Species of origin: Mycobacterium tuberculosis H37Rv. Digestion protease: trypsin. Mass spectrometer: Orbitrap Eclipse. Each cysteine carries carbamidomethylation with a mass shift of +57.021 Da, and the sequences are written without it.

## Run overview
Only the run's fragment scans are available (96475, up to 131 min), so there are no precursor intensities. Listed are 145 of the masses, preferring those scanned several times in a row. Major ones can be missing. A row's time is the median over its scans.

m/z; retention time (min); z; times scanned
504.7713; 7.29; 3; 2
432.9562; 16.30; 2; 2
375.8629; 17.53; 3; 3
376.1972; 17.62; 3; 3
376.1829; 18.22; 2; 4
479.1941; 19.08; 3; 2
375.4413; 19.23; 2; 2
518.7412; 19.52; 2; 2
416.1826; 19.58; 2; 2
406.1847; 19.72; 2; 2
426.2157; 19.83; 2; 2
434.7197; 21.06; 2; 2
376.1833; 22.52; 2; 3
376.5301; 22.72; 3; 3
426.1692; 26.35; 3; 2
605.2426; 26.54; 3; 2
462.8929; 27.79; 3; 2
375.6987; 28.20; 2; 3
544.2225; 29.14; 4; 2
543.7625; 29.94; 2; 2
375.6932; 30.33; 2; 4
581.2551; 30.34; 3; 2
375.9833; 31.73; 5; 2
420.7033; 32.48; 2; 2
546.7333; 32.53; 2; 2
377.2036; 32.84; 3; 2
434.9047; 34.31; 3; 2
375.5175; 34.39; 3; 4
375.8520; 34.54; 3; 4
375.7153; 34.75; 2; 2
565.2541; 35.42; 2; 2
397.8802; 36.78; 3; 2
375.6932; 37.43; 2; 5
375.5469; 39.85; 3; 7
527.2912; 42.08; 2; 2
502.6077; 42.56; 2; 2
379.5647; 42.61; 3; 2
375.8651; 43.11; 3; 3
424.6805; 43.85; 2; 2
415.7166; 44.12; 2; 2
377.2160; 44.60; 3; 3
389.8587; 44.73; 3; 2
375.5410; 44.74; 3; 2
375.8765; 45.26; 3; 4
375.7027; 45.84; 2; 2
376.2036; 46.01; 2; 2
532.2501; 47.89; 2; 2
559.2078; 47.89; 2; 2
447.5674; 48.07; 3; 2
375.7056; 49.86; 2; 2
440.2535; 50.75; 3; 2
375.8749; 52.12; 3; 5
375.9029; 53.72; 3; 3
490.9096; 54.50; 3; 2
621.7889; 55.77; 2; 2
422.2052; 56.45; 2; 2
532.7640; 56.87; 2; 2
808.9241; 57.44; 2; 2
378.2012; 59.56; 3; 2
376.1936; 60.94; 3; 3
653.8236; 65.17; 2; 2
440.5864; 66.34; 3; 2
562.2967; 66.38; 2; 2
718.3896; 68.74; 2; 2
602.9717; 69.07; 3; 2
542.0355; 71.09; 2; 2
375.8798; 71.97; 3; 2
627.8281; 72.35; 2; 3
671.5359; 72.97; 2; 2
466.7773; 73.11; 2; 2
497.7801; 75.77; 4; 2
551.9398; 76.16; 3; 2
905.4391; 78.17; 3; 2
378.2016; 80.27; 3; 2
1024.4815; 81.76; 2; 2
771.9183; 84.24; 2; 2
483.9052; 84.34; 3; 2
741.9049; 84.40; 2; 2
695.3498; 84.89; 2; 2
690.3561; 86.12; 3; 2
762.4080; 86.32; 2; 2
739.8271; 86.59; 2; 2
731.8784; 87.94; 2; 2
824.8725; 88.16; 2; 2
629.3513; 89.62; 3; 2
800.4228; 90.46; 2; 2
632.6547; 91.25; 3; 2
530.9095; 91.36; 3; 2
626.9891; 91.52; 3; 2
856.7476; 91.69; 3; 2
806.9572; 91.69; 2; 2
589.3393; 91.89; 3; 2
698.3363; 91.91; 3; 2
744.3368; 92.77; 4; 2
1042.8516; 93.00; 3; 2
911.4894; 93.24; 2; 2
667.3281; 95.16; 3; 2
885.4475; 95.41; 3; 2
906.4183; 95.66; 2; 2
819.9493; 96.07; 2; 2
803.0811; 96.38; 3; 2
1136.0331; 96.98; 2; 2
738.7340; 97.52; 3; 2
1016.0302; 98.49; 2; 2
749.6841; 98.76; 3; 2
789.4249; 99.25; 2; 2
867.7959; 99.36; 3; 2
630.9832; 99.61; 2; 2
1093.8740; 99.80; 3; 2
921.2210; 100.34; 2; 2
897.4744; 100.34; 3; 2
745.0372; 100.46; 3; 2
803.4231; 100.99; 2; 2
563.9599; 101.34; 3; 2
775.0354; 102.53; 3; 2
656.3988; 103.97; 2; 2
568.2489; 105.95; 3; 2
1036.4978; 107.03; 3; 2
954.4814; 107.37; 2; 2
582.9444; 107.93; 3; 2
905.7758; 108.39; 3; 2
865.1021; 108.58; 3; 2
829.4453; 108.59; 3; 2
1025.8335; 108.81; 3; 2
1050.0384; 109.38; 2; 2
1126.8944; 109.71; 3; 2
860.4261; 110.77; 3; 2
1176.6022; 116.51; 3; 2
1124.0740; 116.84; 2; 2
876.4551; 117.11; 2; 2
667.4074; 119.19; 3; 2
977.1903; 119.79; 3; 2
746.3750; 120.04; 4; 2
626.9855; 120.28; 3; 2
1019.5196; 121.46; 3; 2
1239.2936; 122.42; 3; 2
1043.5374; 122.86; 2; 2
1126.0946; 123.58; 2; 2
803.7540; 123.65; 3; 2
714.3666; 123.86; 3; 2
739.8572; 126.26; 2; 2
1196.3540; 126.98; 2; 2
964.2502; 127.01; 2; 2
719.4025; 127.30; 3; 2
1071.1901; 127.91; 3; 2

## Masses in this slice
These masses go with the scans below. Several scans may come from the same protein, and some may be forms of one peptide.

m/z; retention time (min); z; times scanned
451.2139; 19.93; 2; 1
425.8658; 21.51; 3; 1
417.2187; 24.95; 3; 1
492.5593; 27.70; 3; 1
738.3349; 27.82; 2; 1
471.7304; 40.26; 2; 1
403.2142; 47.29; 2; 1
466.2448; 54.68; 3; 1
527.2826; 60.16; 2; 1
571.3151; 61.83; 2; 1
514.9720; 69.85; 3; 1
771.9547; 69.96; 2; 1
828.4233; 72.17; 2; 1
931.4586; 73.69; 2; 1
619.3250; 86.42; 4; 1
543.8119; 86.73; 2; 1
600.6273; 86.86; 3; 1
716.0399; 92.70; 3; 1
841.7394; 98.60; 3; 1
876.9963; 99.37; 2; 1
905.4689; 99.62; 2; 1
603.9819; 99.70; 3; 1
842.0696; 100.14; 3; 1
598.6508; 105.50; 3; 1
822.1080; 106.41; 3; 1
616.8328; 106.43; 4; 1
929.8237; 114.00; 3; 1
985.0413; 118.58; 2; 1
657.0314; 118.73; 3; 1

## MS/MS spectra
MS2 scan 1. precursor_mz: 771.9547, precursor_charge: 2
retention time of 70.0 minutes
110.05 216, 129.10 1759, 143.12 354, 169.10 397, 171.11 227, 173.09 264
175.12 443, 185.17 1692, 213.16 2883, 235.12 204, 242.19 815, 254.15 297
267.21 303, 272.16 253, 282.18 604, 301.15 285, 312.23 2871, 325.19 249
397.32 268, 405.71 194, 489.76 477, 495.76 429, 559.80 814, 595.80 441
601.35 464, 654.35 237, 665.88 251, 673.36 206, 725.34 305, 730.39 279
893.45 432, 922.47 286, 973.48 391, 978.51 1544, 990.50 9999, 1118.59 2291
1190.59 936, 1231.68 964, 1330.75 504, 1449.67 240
Interpreted peaks:
y1 +R 175.12
y5 601.35
y6 +E 730.39
y7 +Y 893.45
y8 +P 990.50
y8++ 495.76
y9 +K 1118.59
y9++ 559.80
y10 +I 1231.68
y11 +V 1330.75
y11++ 665.88
b2 +LV 213.16
b3 +V 312.23
y8-NH3 973.48
a2 185.17
int IK 242.19
Best hit: LVVIKPYEANQLR
Estimated probability: 0.99
Apparently also in the isolation window: AVTAQPALISGDPDPAHNEVVGR [z=3] - b2 171.11, b3 272.16, y6 673.36, y9 978.51, y11 1190.59, y14 1449.67

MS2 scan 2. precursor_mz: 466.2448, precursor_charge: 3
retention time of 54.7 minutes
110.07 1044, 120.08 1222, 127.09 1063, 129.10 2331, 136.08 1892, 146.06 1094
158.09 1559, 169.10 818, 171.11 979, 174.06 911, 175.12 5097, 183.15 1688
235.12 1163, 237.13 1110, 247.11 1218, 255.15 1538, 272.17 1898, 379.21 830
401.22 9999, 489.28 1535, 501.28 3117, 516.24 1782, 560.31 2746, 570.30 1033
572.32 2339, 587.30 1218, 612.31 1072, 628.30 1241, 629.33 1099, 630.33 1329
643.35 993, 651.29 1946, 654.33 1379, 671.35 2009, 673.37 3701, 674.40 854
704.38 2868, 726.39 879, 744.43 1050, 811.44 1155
Interpreted peaks:
y1 +R 175.12
y3 +PE 401.22
y4 +D 516.24
y5 +L 629.33
y6 +P 726.39
b5 570.30
b6 +T 671.35
b6-NH3 654.33
a2 158.09
a6 643.35
Best hit: NALRDTPLDPER
Estimated probability: 0.99

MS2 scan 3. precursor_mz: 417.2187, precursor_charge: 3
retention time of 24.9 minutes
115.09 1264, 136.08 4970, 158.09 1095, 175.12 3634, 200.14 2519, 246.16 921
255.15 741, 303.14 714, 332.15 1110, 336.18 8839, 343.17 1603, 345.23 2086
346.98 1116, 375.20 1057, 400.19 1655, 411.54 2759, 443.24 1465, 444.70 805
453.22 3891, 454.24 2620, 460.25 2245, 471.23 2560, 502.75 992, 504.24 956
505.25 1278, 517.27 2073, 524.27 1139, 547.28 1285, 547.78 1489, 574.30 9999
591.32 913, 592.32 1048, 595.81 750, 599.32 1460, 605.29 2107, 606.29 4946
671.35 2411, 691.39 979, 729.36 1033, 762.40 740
Interpreted peaks:
y1 +R 175.12
y2 +A 246.16
y3 +V 345.23
y4 +D 460.25
y8++ 454.24
y10++ +AD 547.28
b3 +RAD 343.17
b4 +G 400.19
b5 +A 471.23
b8++ +YRD 453.22
b9++ +V 502.75
y1-NH3 158.09
y5-NH3 599.32
y6-NH3 762.40
b8-NH3++ 444.70
a5 443.24
parent-NH3+++ 411.54
imm(Y) 136.08
y10++ 13C 547.78
Best hit: RADGAYRDVAR
Estimated probability: 0.99

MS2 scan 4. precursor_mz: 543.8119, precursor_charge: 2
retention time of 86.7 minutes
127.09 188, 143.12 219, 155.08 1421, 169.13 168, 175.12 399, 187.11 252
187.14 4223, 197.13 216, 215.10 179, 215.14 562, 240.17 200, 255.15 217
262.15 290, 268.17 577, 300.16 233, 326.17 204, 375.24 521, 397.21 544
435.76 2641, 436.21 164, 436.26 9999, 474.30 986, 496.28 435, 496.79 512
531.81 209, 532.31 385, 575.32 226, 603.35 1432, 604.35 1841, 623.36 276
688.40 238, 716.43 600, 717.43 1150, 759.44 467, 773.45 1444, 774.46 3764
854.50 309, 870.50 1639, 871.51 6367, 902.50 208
Interpreted peaks:
y1 +R 175.12
y5 575.32
y6 +L 688.40
y7 +A 759.44
b2 +DV 215.10
a2 187.11
Best hit: DVIALVETAR
Estimated probability: 0.90
Apparently also in the isolation window: TLPGIEVLSR [z=2] - b2 215.14, y2 262.15, y3 375.24, y4 474.30, y5 603.35, y6 716.43, y7 773.45, y8 870.50

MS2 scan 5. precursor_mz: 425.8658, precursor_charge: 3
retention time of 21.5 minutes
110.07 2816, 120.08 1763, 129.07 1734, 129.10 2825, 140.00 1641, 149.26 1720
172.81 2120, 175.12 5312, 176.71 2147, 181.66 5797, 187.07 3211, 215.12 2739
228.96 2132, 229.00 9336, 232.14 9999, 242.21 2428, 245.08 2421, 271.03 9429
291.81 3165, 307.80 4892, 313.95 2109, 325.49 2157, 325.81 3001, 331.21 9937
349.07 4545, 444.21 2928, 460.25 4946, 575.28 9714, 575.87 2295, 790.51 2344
Interpreted peaks:
y1 +R 175.12
y2 +G 232.14
y3 +V 331.21
y4 +E 460.25
y5 +D 575.28
b4 444.21
y2-NH3 215.12
Best hit: KEGEAGEDEVGR
Estimated probability: 0.99

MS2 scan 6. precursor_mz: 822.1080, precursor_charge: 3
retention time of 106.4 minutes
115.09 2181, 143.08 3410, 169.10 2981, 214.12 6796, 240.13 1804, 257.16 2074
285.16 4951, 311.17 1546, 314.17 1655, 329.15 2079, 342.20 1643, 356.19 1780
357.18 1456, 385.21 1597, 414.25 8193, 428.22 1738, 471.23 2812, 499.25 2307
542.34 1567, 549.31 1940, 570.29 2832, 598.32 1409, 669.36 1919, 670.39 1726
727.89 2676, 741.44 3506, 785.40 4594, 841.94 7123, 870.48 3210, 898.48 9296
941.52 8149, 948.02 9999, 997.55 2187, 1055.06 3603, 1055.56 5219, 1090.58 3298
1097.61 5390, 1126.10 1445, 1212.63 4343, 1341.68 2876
Interpreted peaks:
y4 414.25
y5 +K 542.34
y7 +AQ 741.44
y8 +E 870.48
y9 +A 941.52
y11 +GV 1097.61
y11++ 549.31
y12 +D 1212.63
y13 +E 1341.68
y14++ +L 727.89
y15++ +D 785.40
y16++ +L 841.94
y17++ +I 898.48
y18++ +V 948.02
y19++ +V 997.55
y20++ +D 1055.06
y21++ +A 1090.58
y22++ +A 1126.10
b2 +AA 143.08
b3 +A 214.12
b4 +A 285.16
b5 +A 356.19
b6 +D 471.23
b7 +V 570.29
b8 +V 669.36
a2 115.09
a4 257.16
int PA 169.10
int PAA 240.13
int DVV 314.17
int EAQ 329.15
int ILD 342.20
int AADV 357.18
int ADVV 385.21
y20++ 13C 1055.56
Best hit: AAAAADVVILDLEDGVAEAQKPAAR
Estimated probability: 0.99

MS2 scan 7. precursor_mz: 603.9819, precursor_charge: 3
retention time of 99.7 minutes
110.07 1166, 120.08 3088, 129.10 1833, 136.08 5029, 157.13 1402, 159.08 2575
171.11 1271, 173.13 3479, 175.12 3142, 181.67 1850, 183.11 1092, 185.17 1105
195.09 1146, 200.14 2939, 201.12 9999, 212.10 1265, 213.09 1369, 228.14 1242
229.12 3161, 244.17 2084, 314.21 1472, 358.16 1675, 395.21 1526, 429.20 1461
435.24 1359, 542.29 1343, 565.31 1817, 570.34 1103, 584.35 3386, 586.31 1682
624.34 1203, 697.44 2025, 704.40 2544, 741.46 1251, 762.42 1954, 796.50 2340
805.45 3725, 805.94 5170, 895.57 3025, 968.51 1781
Interpreted peaks:
y2 +PK 244.17
y6 704.40
y7 +T 805.45
y8 +Y 968.51
b2 +DL 229.12
b3 +E 358.16
b4 +A 429.20
b5 +L 542.29
y1-H2O 129.10
y7-CH4SO 741.46
a2 201.12
imm(Y) 136.08
Best hit: DLEALAGTAYTTVM[Oxidation]LPK
Estimated probability: 0.99

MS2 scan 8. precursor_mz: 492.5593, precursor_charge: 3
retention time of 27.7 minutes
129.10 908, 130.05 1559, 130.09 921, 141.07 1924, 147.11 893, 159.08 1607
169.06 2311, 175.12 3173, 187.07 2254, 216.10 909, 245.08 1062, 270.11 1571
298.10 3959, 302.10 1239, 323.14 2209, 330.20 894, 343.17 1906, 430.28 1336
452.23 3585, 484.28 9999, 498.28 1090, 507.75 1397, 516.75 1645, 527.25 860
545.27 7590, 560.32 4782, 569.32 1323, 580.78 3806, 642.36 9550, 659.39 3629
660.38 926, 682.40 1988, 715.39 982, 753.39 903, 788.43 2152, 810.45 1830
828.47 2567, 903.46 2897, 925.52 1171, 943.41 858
Interpreted peaks:
y1 +K 147.11
y5 560.32
y6 +V 659.39
y6++ 330.20
y7 +E 788.43
y8 +D 903.46
y8++ 452.23
y9++ +E 516.75
y10++ +G 545.27
y11++ +A 580.78
b2 +EG 187.07
y1-H2O 129.10
y1-NH3 130.09
y6-NH3 642.36
y9-H2O++ 507.75
b2-H2O 169.06
b3-H2O 298.10
a2 159.08
int ED 245.08
int GED 302.10
Best hit: EGEAGEDEVGRAEK
Estimated probability: 0.99
Apparently also in the isolation window: RINNALQR [z=2] - y1 175.12, b4 498.28, b5 569.32, b6 682.40, y6 715.39, y7 828.47

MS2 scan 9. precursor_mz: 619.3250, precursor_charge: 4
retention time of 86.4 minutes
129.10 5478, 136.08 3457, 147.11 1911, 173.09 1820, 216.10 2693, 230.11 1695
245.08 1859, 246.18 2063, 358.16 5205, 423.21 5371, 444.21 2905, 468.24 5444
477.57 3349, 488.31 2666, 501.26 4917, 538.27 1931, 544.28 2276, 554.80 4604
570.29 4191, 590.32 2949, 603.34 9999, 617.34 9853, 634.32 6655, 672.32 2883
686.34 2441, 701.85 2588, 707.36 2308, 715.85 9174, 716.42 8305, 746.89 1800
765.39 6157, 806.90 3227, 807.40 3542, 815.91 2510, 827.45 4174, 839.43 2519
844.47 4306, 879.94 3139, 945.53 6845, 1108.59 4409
Interpreted peaks:
y1 +K 147.11
y2 +V 246.18
y4 +EL 488.31
y5 +D 603.34
y6 +I 716.42
y7 +Q 844.47
y8 +T 945.53
b4 444.21
b6 +LD 672.32
b10++ 570.29
b11++ +Q 634.32
b11+++ 423.21
b12++ +Y 715.85
b12+++ 477.57
b13++ +V 765.39
b14++ +T 815.91
b14+++ 544.28
b15++ +Q 879.94
y1-H2O 129.10
y7-NH3 827.45
b14-H2O++ 806.90
b14-NH3++ 807.40
a2 173.09
int TQ 230.11
int DE 245.08
int IDE 358.16
imm(Y) 136.08
Best hit: AEKDLDKTTHQYVTQIDELVK
Estimated probability: 0.99

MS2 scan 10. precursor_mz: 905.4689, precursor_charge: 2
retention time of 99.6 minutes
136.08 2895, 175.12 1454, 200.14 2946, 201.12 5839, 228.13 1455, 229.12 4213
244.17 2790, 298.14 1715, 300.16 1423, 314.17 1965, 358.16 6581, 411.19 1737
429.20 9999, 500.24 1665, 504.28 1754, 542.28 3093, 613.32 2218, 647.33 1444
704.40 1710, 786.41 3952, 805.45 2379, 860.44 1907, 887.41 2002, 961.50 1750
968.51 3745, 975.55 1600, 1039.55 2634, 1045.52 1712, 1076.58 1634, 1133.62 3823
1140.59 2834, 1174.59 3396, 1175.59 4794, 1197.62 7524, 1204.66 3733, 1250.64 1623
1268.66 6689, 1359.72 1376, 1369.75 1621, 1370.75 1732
The same neutral mass as scan 7, in a different charge state and at about the same time. Recurring here: that scan's b2, b3, b4, b5, y2, y6, y7 and y8.
Interpreted peaks:
y2 +PK 244.17
y4 +M[Oxidation]L 504.28
y6 +TV 704.40
y7 +T 805.45
y8 +Y 968.51
y9 +A 1039.55
y10 +T 1140.59
y11 +G 1197.62
y12 +A 1268.66
b2 +DL 229.12
b3 +E 358.16
b4 +A 429.20
b5 +L 542.28
b6 +A 613.32
y9-CH4SO 975.55
y11-CH4SO 1133.62
y12-CH4SO 1204.66
y12-H2O 1250.64
b4-H2O 411.19
a2 201.12
int LEA 314.17
imm(Y) 136.08
Best hit: DLEALAGTAYTTVM[Oxidation]LPK
Estimated probability: 0.99

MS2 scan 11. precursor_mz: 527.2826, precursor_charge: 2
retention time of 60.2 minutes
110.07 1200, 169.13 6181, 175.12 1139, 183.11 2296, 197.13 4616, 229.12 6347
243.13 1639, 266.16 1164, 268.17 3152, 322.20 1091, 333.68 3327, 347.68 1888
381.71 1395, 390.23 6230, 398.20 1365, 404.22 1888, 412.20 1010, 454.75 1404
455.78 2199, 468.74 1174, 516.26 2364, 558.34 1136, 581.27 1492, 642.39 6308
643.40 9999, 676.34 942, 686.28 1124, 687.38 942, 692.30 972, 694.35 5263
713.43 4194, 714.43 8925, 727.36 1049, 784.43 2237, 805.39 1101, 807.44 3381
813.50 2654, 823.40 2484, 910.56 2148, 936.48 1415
Interpreted peaks:
b2 +HK 266.16
b5 +EGE 581.27
b6 +L 694.35
b6++ 347.68
b7 +L 807.44
b7++ 404.22
b8 +E 936.48
b8++ 468.74
y2-H2O 229.12
b6-H2O 676.34
imm(H) 110.07
Best hit: HKEGELLEV
Estimated probability: 0.98
Apparently also in the isolation window: RFPDPNAPEAQAIR [z=3] - y1 175.12, b4 516.26, y5 558.34, y6 687.38, b6 727.36, y7 784.43

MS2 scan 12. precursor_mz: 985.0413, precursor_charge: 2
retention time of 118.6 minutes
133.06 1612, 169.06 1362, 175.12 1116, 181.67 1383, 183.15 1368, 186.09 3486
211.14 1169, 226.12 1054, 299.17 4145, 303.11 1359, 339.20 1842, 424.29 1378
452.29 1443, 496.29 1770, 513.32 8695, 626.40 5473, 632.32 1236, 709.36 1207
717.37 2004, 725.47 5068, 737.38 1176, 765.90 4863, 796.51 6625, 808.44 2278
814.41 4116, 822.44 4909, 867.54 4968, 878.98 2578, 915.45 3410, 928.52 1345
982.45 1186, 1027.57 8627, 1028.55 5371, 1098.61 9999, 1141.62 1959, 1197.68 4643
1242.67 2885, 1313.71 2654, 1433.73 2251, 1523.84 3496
Interpreted peaks:
y1 +R 175.12
y7 814.41
y8 +T 915.45
y9 +L 1028.55
y10 +L 1141.62
y11 +T 1242.67
y12 +A 1313.71
y14 +PL 1523.84
b2 +GQ 186.09
b3 +L 299.17
b2-NH3 169.06
Best hit: GQLFPLATLLTPNLDEAR
Estimated probability: 0.99
Apparently also in the isolation window: LGPAITELATHVDDPLLVACAAVLPQLR [z=3] - b4 339.20, b5 452.29, y4 513.32, y5 626.40, y6 725.47, y7 796.51, y8 867.54, y9 1027.57, y10 1098.61, y11 1197.68, b14 1433.73

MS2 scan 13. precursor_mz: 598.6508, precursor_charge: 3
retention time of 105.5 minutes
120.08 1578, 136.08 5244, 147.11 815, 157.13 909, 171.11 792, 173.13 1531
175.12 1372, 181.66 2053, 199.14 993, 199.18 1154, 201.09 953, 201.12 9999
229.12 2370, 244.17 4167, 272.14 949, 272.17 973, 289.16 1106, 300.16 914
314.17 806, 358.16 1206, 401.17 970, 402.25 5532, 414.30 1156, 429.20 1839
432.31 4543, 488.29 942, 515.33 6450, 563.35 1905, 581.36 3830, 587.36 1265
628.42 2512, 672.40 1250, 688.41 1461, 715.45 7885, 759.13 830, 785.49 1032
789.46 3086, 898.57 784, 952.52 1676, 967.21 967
Compared with scan 10, this peptide measures about 15.99 Da lighter. The peaks in common include that scan's b2, b3, b4 and y2. Shifted by that mass: scan 10's y4 to 488.29, y6 to 688.41, y7 to 789.46, y8 to 952.52.
Interpreted peaks:
y1 +K 147.11
y2 +P 244.17
y4 +ML 488.29
y5 +V 587.36
y6 +T 688.41
y7 +T 789.46
y8 +Y 952.52
b2 +DL 229.12
b3 +E 358.16
b4 +A 429.20
a2 201.12
int LEA 314.17
imm(Y) 136.08
Best hit: DLEALAGTAYTTVMLPK
Estimated probability: 0.99

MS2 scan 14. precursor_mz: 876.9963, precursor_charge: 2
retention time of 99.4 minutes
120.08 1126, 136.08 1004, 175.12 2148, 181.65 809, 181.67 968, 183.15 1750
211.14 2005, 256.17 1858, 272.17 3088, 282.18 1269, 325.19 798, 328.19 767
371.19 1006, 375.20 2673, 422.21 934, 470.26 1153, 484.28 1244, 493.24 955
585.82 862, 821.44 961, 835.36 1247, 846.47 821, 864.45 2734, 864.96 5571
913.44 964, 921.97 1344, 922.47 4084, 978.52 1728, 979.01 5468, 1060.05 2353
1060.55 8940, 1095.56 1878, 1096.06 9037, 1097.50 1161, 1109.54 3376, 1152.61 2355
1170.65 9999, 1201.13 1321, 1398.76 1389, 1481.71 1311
Interpreted peaks:
y1 +R 175.12
y8 846.47
y11 +PQV 1170.65
y11++ 585.82
y13 +DL 1398.76
b3 +AAL 256.17
b5 +VD 470.26
Best hit: AALVDLPQVEVVTGSVR
Estimated probability: 0.90

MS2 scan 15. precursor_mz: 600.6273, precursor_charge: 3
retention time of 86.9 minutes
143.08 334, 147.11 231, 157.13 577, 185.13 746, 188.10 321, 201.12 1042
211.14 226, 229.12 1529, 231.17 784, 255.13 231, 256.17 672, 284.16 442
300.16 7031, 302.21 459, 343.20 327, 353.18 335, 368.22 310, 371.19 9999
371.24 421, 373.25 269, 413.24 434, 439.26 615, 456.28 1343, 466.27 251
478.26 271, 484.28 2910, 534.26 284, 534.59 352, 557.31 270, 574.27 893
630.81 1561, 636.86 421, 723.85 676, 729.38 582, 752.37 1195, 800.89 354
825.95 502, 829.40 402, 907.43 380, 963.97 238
Interpreted peaks:
y4 557.31
y9++ 574.27
y10++ +L 630.81
y11++ +W 723.85
y13++ +PG 800.89
y13+++ 534.26
y14++ +G 829.40
b2 +AA 143.08
y13+++ 13C 534.59
Best hit: AAGPGWLFCPADRPER
Estimated probability: 0.90

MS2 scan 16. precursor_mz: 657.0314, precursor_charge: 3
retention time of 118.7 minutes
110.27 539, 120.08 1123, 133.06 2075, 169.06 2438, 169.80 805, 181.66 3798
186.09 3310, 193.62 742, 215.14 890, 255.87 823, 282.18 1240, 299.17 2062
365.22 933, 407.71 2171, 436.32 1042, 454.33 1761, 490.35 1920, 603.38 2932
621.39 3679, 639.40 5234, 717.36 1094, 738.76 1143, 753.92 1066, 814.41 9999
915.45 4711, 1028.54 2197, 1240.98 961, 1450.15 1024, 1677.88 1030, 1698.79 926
Same neutral mass as scan 12, at another charge and at about the same time. Recurring here: scan 12's b2, b3, y7, y8 and y9.
Interpreted peaks:
y6 717.36
y7 +P 814.41
y7++ 407.71
y8 +T 915.45
y9 +L 1028.54
b2 +GQ 186.09
b3 +L 299.17
b2-NH3 169.06
int TL 215.14
int PLA 282.18
imm(F) 120.08
Best hit: GQLFPLATLLTPNLDEAR
Estimated probability: 0.90

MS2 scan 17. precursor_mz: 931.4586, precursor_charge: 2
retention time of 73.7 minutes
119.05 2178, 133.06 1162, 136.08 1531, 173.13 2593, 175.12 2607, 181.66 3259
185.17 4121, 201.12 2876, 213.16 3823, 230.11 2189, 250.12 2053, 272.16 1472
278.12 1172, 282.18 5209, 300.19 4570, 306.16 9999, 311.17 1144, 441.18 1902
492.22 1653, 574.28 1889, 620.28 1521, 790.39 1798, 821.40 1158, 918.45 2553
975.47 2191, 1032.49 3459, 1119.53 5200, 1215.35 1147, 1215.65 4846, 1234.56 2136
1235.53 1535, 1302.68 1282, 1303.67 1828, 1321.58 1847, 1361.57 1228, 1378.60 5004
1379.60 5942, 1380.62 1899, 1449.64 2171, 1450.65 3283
Interpreted peaks:
y1 +R 175.12
y2 +M 306.16
y4 +AD 492.22
y5 +Q 620.28
y7 +GI 790.39
y9 +GA 918.45
y10 +G 975.47
y11 +G 1032.49
y12 +S 1119.53
y13 +D 1234.56
y14 +S 1321.58
y15 +G 1378.60
y16 +A 1449.64
b2 +VL 213.16
b3 +S 300.19
y15-NH3 1361.57
b3-H2O 282.18
a2 185.17
int LS-CO 173.13
int LS 201.12
int SIA 272.16
y15 13C 1379.60
y16 13C 1450.65
Best hit: VLSIAGSDSGGGAGIQADMR
Estimated probability: 0.99

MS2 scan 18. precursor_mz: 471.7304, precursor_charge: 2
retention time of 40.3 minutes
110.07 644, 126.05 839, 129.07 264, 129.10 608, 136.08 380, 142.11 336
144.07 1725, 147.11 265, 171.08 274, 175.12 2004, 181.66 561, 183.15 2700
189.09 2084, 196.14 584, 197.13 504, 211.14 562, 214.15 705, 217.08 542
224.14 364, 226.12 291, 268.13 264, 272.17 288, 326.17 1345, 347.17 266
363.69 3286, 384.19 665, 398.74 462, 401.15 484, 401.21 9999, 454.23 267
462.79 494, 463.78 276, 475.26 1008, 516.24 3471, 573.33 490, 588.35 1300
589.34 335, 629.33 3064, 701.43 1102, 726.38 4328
Compared with scan 2, this peptide measures about 454.27 Da lighter. Recurring here: that scan's y1, y3, y4, y5 and y6. Moved by the same mass: that scan's b6 to 217.08 (b2 here).
Interpreted peaks:
y1 +R 175.12
y3 +PE 401.21
y4 +D 516.24
y5 +L 629.33
y6 +P 726.38
y6++ 363.69
b2 +DT 217.08
y3-NH3 384.19
a2 189.09
int PL-CO 183.15
int PL 211.14
int PLD 326.17
Best hit: DTPLDPER
Estimated probability: 0.99

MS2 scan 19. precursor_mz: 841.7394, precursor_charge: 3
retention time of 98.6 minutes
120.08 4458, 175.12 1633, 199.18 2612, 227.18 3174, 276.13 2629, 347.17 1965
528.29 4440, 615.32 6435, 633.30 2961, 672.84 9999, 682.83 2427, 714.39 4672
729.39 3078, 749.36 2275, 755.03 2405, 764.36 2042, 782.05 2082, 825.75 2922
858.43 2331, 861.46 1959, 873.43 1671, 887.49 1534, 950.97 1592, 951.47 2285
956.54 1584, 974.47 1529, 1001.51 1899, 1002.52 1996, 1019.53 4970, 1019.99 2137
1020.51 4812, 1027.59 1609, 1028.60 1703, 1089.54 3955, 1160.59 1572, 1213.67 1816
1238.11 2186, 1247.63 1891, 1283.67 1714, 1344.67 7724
Interpreted peaks:
y1 +R 175.12
y7 873.43
y8 +T 974.47
y11 +PVL 1283.67
y15++ 858.43
y17++ +GQ 950.97
b3 +GAF 276.13
b4 +A 347.17
imm(F) 120.08
y17++ 13C 951.47
Best hit: GAFAFEGQMVDSPVLTHAETM[Oxidation]LR
Estimated probability: 0.90
Apparently also in the isolation window: LLLPSASDAESALLQR [z=2] - b2 227.18, y8 887.49, y9 1002.52, y11 1160.59, y12 1247.63, y13 1344.67

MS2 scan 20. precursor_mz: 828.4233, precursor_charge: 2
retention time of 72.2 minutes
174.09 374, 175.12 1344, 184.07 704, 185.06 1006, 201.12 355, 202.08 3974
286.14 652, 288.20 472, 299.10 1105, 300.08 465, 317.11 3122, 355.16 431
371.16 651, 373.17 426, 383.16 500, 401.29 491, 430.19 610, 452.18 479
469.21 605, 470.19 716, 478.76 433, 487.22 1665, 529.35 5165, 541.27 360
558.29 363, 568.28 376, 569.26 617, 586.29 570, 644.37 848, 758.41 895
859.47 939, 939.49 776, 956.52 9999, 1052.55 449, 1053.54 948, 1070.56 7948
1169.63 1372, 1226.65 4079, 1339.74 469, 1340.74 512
Interpreted peaks:
y1 +R 175.12
y2 +I 288.20
y3 +L 401.29
y5 +GA 529.35
y6 +D 644.37
y7 +N 758.41
y8 +T 859.47
y9 +P 956.52
y9++ 478.76
y10 +N 1070.56
y11 +V 1169.63
y12 +G 1226.65
y13 +L 1339.74
b2 +NS 202.08
b3 +D 317.11
b4 +L 430.19
b5 +G 487.22
b6 +V 586.29
y9-NH3 939.49
y10-H2O 1052.55
y10-NH3 1053.54
b2-H2O 184.07
b2-NH3 185.06
b3-H2O 299.10
b3-NH3 300.08
b5-H2O 469.21
b5-NH3 470.19
b6-H2O 568.28
a2 174.09
a6 558.29
int DLG 286.14
int SDLG 373.17
y13 13C 1340.74
Best hit: NSDLGVNPTNDGALIR
Estimated probability: 0.99

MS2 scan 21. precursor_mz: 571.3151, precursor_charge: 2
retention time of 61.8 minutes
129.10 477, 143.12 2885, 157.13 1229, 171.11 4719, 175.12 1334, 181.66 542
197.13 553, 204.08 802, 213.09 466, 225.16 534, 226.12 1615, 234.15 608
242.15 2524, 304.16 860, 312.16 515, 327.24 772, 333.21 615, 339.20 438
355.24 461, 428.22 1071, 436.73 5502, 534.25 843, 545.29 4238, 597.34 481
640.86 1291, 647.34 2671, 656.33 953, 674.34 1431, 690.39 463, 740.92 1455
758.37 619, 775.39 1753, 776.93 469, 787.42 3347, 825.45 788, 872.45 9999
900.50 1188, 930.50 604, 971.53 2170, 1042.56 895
Interpreted peaks:
y1 +R 175.12
y2 +E 304.16
y4 +TE 534.25
y5 +L 647.34
y6 +Q 775.39
y7 +P 872.45
y7++ 436.73
y9 +AV 1042.56
b2 +VA 171.11
y6-NH3 758.37
y7-NH3++ 428.22
a2 143.12
int VP 197.13
int PQ 226.12
int PQL 339.20
Best hit: VAVPQLTEER
Estimated probability: 0.99
Apparently also in the isolation window: VAAIIEPDVSK [z=2] - y2 234.15, b3 242.15, y3 333.21, b4 355.24, y5 545.29, y6 674.34, y7 787.42, y8 900.50

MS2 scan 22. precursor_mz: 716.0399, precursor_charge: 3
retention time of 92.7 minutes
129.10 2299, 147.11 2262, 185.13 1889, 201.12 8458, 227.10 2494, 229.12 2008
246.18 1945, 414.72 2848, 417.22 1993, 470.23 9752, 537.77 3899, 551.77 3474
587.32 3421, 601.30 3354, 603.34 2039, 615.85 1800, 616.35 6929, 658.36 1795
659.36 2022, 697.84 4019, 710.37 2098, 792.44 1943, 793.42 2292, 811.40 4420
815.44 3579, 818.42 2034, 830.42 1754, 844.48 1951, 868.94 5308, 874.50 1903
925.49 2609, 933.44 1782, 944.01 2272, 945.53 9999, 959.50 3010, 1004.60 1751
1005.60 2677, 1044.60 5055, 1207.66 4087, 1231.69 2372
Compared with scan 9, this peptide measures about 328.17 Da lighter. The peaks in common include scan 9's y1, y2, y5, y7 and y8. Shifted by that mass, divided by the ion's charge: scan 9's b11++ to 470.23 (b8++ here), b12++ to 551.77 (b9++ here), b13++ to 601.30 (b10++ here).
Interpreted peaks:
y1 +K 147.11
y2 +V 246.18
y5 +DEL 603.34
y7 +QI 844.48
y8 +T 945.53
y9 +V 1044.60
y10 +Y 1207.66
y16++ 959.50
b2 +DL 229.12
b7 811.40
b8++ +Q 470.23
b9++ +Y 551.77
b10++ +V 601.30
y1-H2O 129.10
y11-H2O++ 659.36
a2 201.12
parent-NH3+++ 710.37
Best hit: DLDKTTHQYVTQIDELVK
Estimated probability: 0.99

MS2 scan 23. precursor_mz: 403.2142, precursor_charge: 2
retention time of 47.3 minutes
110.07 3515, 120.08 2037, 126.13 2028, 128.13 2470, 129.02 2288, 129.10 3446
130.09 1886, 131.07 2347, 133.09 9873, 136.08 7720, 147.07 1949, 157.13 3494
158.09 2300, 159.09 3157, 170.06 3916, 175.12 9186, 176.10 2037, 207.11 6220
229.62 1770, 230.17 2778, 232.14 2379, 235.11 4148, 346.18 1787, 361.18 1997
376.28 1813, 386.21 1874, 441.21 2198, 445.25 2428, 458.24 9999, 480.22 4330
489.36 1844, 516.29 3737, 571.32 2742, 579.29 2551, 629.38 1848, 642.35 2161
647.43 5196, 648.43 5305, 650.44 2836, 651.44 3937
Interpreted peaks:
y1 +R 175.12
y3 +GE 361.18
y4 +P 458.24
y4++ 229.62
y5 +L 571.32
y6 +A 642.35
b2 +YA 235.11
b4 +LP 445.25
y1-NH3 158.09
y4-NH3 441.21
a2 207.11
imm(Y) 136.08
Best hit: YALPGER
Estimated probability: 0.99
Apparently also in the isolation window: HADGVVIAVNGR [z=3] - y2 232.14, y3 346.18, b5 480.22, y5 516.29, b6 579.29, y6 629.38

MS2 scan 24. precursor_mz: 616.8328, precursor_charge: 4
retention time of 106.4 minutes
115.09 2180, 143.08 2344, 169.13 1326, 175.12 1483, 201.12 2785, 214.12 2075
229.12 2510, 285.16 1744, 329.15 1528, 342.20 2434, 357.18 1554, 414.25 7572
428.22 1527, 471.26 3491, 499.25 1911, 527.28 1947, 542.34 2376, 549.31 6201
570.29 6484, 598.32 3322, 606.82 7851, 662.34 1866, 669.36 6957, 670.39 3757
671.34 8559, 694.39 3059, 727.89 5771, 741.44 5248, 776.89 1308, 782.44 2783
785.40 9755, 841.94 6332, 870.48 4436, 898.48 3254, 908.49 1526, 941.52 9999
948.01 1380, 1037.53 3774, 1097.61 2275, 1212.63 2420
Same neutral mass as scan 6, at another charge and at about the same time. Recurring here: that scan's y11, y11++, y12, y14++, y15++, y16++, y17++ and y18++.
Interpreted peaks:
y1 +R 175.12
y4 +PAA 414.25
y5 +K 542.34
y7 +AQ 741.44
y8 +E 870.48
y9 +A 941.52
y9++ 471.26
y11 +GV 1097.61
y11++ 549.31
y12 +D 1212.63
y12++ 606.82
y13++ +E 671.34
y14++ +L 727.89
y15++ +D 785.40
y16++ +L 841.94
y17++ +I 898.48
y18++ +V 948.01
b2 +AA 143.08
b3 +A 214.12
b4 +A 285.16
b7 +ADV 570.29
b8 +V 669.36
b9 +I 782.44
y13-H2O++ 662.34
y15-NH3++ 776.89
a2 115.09
int LD-CO 201.12
int LD 229.12
int EAQ 329.15
int ILD 342.20
int AADV 357.18
Best hit: AAAAADVVILDLEDGVAEAQKPAAR
Estimated probability: 0.99

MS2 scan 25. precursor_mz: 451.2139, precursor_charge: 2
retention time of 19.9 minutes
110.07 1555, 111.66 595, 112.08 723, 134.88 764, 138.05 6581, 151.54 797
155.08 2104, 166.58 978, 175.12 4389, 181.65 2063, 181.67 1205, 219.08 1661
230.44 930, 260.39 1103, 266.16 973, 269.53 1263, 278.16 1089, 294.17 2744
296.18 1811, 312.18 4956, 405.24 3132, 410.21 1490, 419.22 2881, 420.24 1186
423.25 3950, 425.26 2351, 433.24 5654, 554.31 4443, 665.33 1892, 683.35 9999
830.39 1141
Interpreted peaks:
y1 +R 175.12
y2 +H 312.18
y3 +L 425.26
y4 +E 554.31
y5 +E 683.35
b2 +AM[Oxidation] 219.08
y2-H2O 294.17
y5-H2O 665.33
b2-CH4SO 155.08
parent-CH4SO++ 419.22
imm(H) 110.07
Best hit: AM[Oxidation]EELHR
Estimated probability: 0.99

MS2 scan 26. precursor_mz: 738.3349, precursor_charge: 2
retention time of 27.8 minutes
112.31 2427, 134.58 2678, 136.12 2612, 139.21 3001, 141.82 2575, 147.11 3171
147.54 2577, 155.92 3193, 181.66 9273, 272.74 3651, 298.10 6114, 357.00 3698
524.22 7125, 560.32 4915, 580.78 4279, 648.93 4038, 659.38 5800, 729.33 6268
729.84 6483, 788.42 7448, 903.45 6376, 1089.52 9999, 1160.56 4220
Same neutral mass as scan 8, at another charge and at about the same time. The peaks in common include scan 8's y1, y5, y6, y7, y8 and y11++.
Interpreted peaks:
y1 +K 147.11
y5 560.32
y6 +V 659.38
y7 +E 788.42
y8 +D 903.45
y10 +GE 1089.52
y11 +A 1160.56
y11++ 580.78
b3-H2O 298.10
parent-H2O++ 729.33
parent-NH3++ 729.84
Best hit: EGEAGEDEVGRAEK
Estimated probability: 0.99

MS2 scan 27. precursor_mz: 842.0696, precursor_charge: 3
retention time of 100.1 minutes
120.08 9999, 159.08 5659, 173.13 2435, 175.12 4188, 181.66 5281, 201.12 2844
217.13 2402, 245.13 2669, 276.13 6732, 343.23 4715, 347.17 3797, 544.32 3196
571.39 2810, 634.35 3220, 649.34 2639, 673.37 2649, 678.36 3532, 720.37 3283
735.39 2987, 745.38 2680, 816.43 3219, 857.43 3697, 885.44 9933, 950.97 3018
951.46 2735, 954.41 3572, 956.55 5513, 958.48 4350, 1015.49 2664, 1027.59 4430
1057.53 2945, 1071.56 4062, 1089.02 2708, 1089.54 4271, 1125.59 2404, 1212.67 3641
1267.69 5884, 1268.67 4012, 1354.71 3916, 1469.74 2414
Interpreted peaks:
y1 +R 175.12
y5 649.34
y6 +A 720.37
y7 +H 857.43
y8 +T 958.48
y9 +L 1071.56
y11 +PV 1267.69
y11++ 634.35
y12 +S 1354.71
y13 +D 1469.74
y13++ 735.39
y17++ 950.97
y18++ +E 1015.49
y19++ +F 1089.02
b3 +GAF 276.13
b4 +A 347.17
imm(F) 120.08
Best hit: GAFAFEGQM[Oxidation]VDSPVLTHAETMLR as its M+1 isotope
Estimated probability: 0.99

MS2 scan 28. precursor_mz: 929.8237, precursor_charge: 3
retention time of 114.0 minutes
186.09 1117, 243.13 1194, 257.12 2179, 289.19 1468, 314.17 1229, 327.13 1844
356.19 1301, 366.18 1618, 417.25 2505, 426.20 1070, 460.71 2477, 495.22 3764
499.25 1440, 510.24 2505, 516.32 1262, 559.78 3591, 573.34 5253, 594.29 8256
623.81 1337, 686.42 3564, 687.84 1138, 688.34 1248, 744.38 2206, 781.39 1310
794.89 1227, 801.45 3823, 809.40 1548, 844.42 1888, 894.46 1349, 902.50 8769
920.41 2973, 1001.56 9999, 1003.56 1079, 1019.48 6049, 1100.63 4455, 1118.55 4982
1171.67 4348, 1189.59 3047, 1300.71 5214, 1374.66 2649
Interpreted peaks:
y3 +AAK 289.19
y4 +Q 417.25
y5 +V 516.32
y6 +G 573.34
y7 +I 686.42
y8 +D 801.45
y9 +T 902.50
y10 +V 1001.56
y11 +V 1100.63
y12 +A 1171.67
y13 +E 1300.71
b3 +DIH 366.18
b4 +E 495.22
b5 +V 594.29
b8 +PND 920.41
b8++ 460.71
b9 +V 1019.48
b9++ 510.24
b10 +V 1118.55
b10++ 559.78
b11 +A 1189.59
b12++ +G 623.81
b13 +Q 1374.66
b13++ 687.84
b14++ +I 744.38
b16++ +EA 844.42
int GQ 186.09
int IE 243.13
int AGQ 257.12
int DVV 314.17
int PND 327.13
int VAGQ 356.19
int VPND 426.20
b13++ 13C 688.34
Best hit: DIHEVPNDVVAGQIEAVVTDIGVQAAK
Estimated probability: 0.99

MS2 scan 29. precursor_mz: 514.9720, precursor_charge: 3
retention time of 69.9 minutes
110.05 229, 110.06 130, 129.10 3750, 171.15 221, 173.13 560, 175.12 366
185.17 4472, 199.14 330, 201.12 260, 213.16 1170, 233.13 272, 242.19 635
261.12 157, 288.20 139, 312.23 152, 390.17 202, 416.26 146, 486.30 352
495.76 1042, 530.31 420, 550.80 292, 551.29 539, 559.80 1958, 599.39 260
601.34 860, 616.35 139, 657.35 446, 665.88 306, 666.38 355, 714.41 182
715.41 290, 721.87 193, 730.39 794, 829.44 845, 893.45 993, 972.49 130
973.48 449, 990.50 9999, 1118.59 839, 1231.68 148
The same neutral mass as scan 1, at another charge and at about the same time. Shared peaks include scan 1's y6, y7, y8, y8++, y9, y9++, y10 and y11++.
Interpreted peaks:
y1 +R 175.12
y2 +L 288.20
y3 +Q 416.26
y4 +N 530.31
y5 +A 601.34
y6 +E 730.39
y7 +Y 893.45
y8 +P 990.50
y8++ 495.76
y9 +K 1118.59
y9++ 559.80
y10 +I 1231.68
y10++ 616.35
y11++ +V 665.88
y12++ +V 715.41
b2 +LV 213.16
b3 +V 312.23
y8-H2O 972.49
y8-NH3 973.48
y9-H2O++ 550.80
y9-NH3++ 551.29
a2 185.17
int VV-CO 171.15
int VV 199.14
int PY-CO 233.13
int IK 242.19
int PY 261.12
int PYE 390.17
y11++ 13C 666.38
Best hit: LVVIKPYEANQLR
Estimated probability: 0.99
Apparently also in the isolation window: SIDDLPLTR [z=2] - b2 201.12, y4 486.30, y5 599.39, y6 714.41, y7 829.44

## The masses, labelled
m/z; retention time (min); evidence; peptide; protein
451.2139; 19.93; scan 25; AM[Oxidation]EELHR; frr
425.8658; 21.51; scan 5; KEGEAGEDEVGR; frr
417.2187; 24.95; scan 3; RADGAYRDVAR; citE
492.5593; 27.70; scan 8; EGEAGEDEVGRAEK; frr
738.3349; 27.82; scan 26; EGEAGEDEVGRAEK; frr
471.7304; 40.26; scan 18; DTPLDPER; citE
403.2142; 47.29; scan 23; YALPGER; Conserved alanine and valine and glycine rich protein (O07191)
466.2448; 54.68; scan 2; NALRDTPLDPER; citE
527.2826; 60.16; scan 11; HKEGELLEV; frr
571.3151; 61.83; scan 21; VAVPQLTEER; frr
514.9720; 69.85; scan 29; LVVIKPYEANQLR; frr
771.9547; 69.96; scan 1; LVVIKPYEANQLR; frr
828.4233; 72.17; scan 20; NSDLGVNPTNDGALIR; frr
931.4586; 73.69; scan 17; VLSIAGSDSGGGAGIQADMR; thiD
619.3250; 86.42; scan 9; AEKDLDKTTHQYVTQIDELVK; frr
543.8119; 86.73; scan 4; DVIALVETAR; citE
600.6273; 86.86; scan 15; AAGPGWLFCPADRPER; citE
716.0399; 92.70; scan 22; DLDKTTHQYVTQIDELVK; frr
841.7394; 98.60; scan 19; GAFAFEGQMVDSPVLTHAETM[Oxidation]LR; citE
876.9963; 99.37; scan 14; AALVDLPQVEVVTGSVR; Conserved alanine and valine and glycine rich protein (O07191)
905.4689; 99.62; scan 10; DLEALAGTAYTTVM[Oxidation]LPK; citE
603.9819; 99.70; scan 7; DLEALAGTAYTTVM[Oxidation]LPK; citE
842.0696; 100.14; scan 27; GAFAFEGQM[Oxidation]VDSPVLTHAETMLR as its M+1 isotope; citE
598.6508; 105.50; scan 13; DLEALAGTAYTTVMLPK; citE
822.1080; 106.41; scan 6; AAAAADVVILDLEDGVAEAQKPAAR; citE
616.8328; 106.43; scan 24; AAAAADVVILDLEDGVAEAQKPAAR; citE
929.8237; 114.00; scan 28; DIHEVPNDVVAGQIEAVVTDIGVQAAK; thiD
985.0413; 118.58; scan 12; GQLFPLATLLTPNLDEAR; thiD
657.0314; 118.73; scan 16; GQLFPLATLLTPNLDEAR; thiD

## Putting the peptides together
- Scans 1, 5, 8, 9, 11, 20, 21, 22, 25, 26 and 29: 9 peptides of Ribosome-recycling factor (frr, P9WGY1). These scans cover residues 64-76, 84-109, 135-141 and 144-185 of its 185 residues.
- Scans 2, 3, 4, 6, 7, 10, 13, 15, 18, 19, 24 and 27: 8 peptides of Citrate lyase subunit beta-like protein (citE, P9WPE1). These scans cover residues 5-20, 24-60, 76-92, 106-115, 150-160 and 243-265 of its 273 residues.
- Scans 12, 16, 17 and 28: 3 peptides of Hydroxymethylpyrimidine/phosphomethylpyrimidine kinase (thiD, P9WG77). These scans cover residues 16-35, 61-87 and 138-155 of its 275 residues.
- Scans 14 and 23: 2 peptides of Conserved alanine and valine and glycine rich protein (Rv2689c, O07191). These scans cover residues 37-43 and 302-318 of its 405 residues.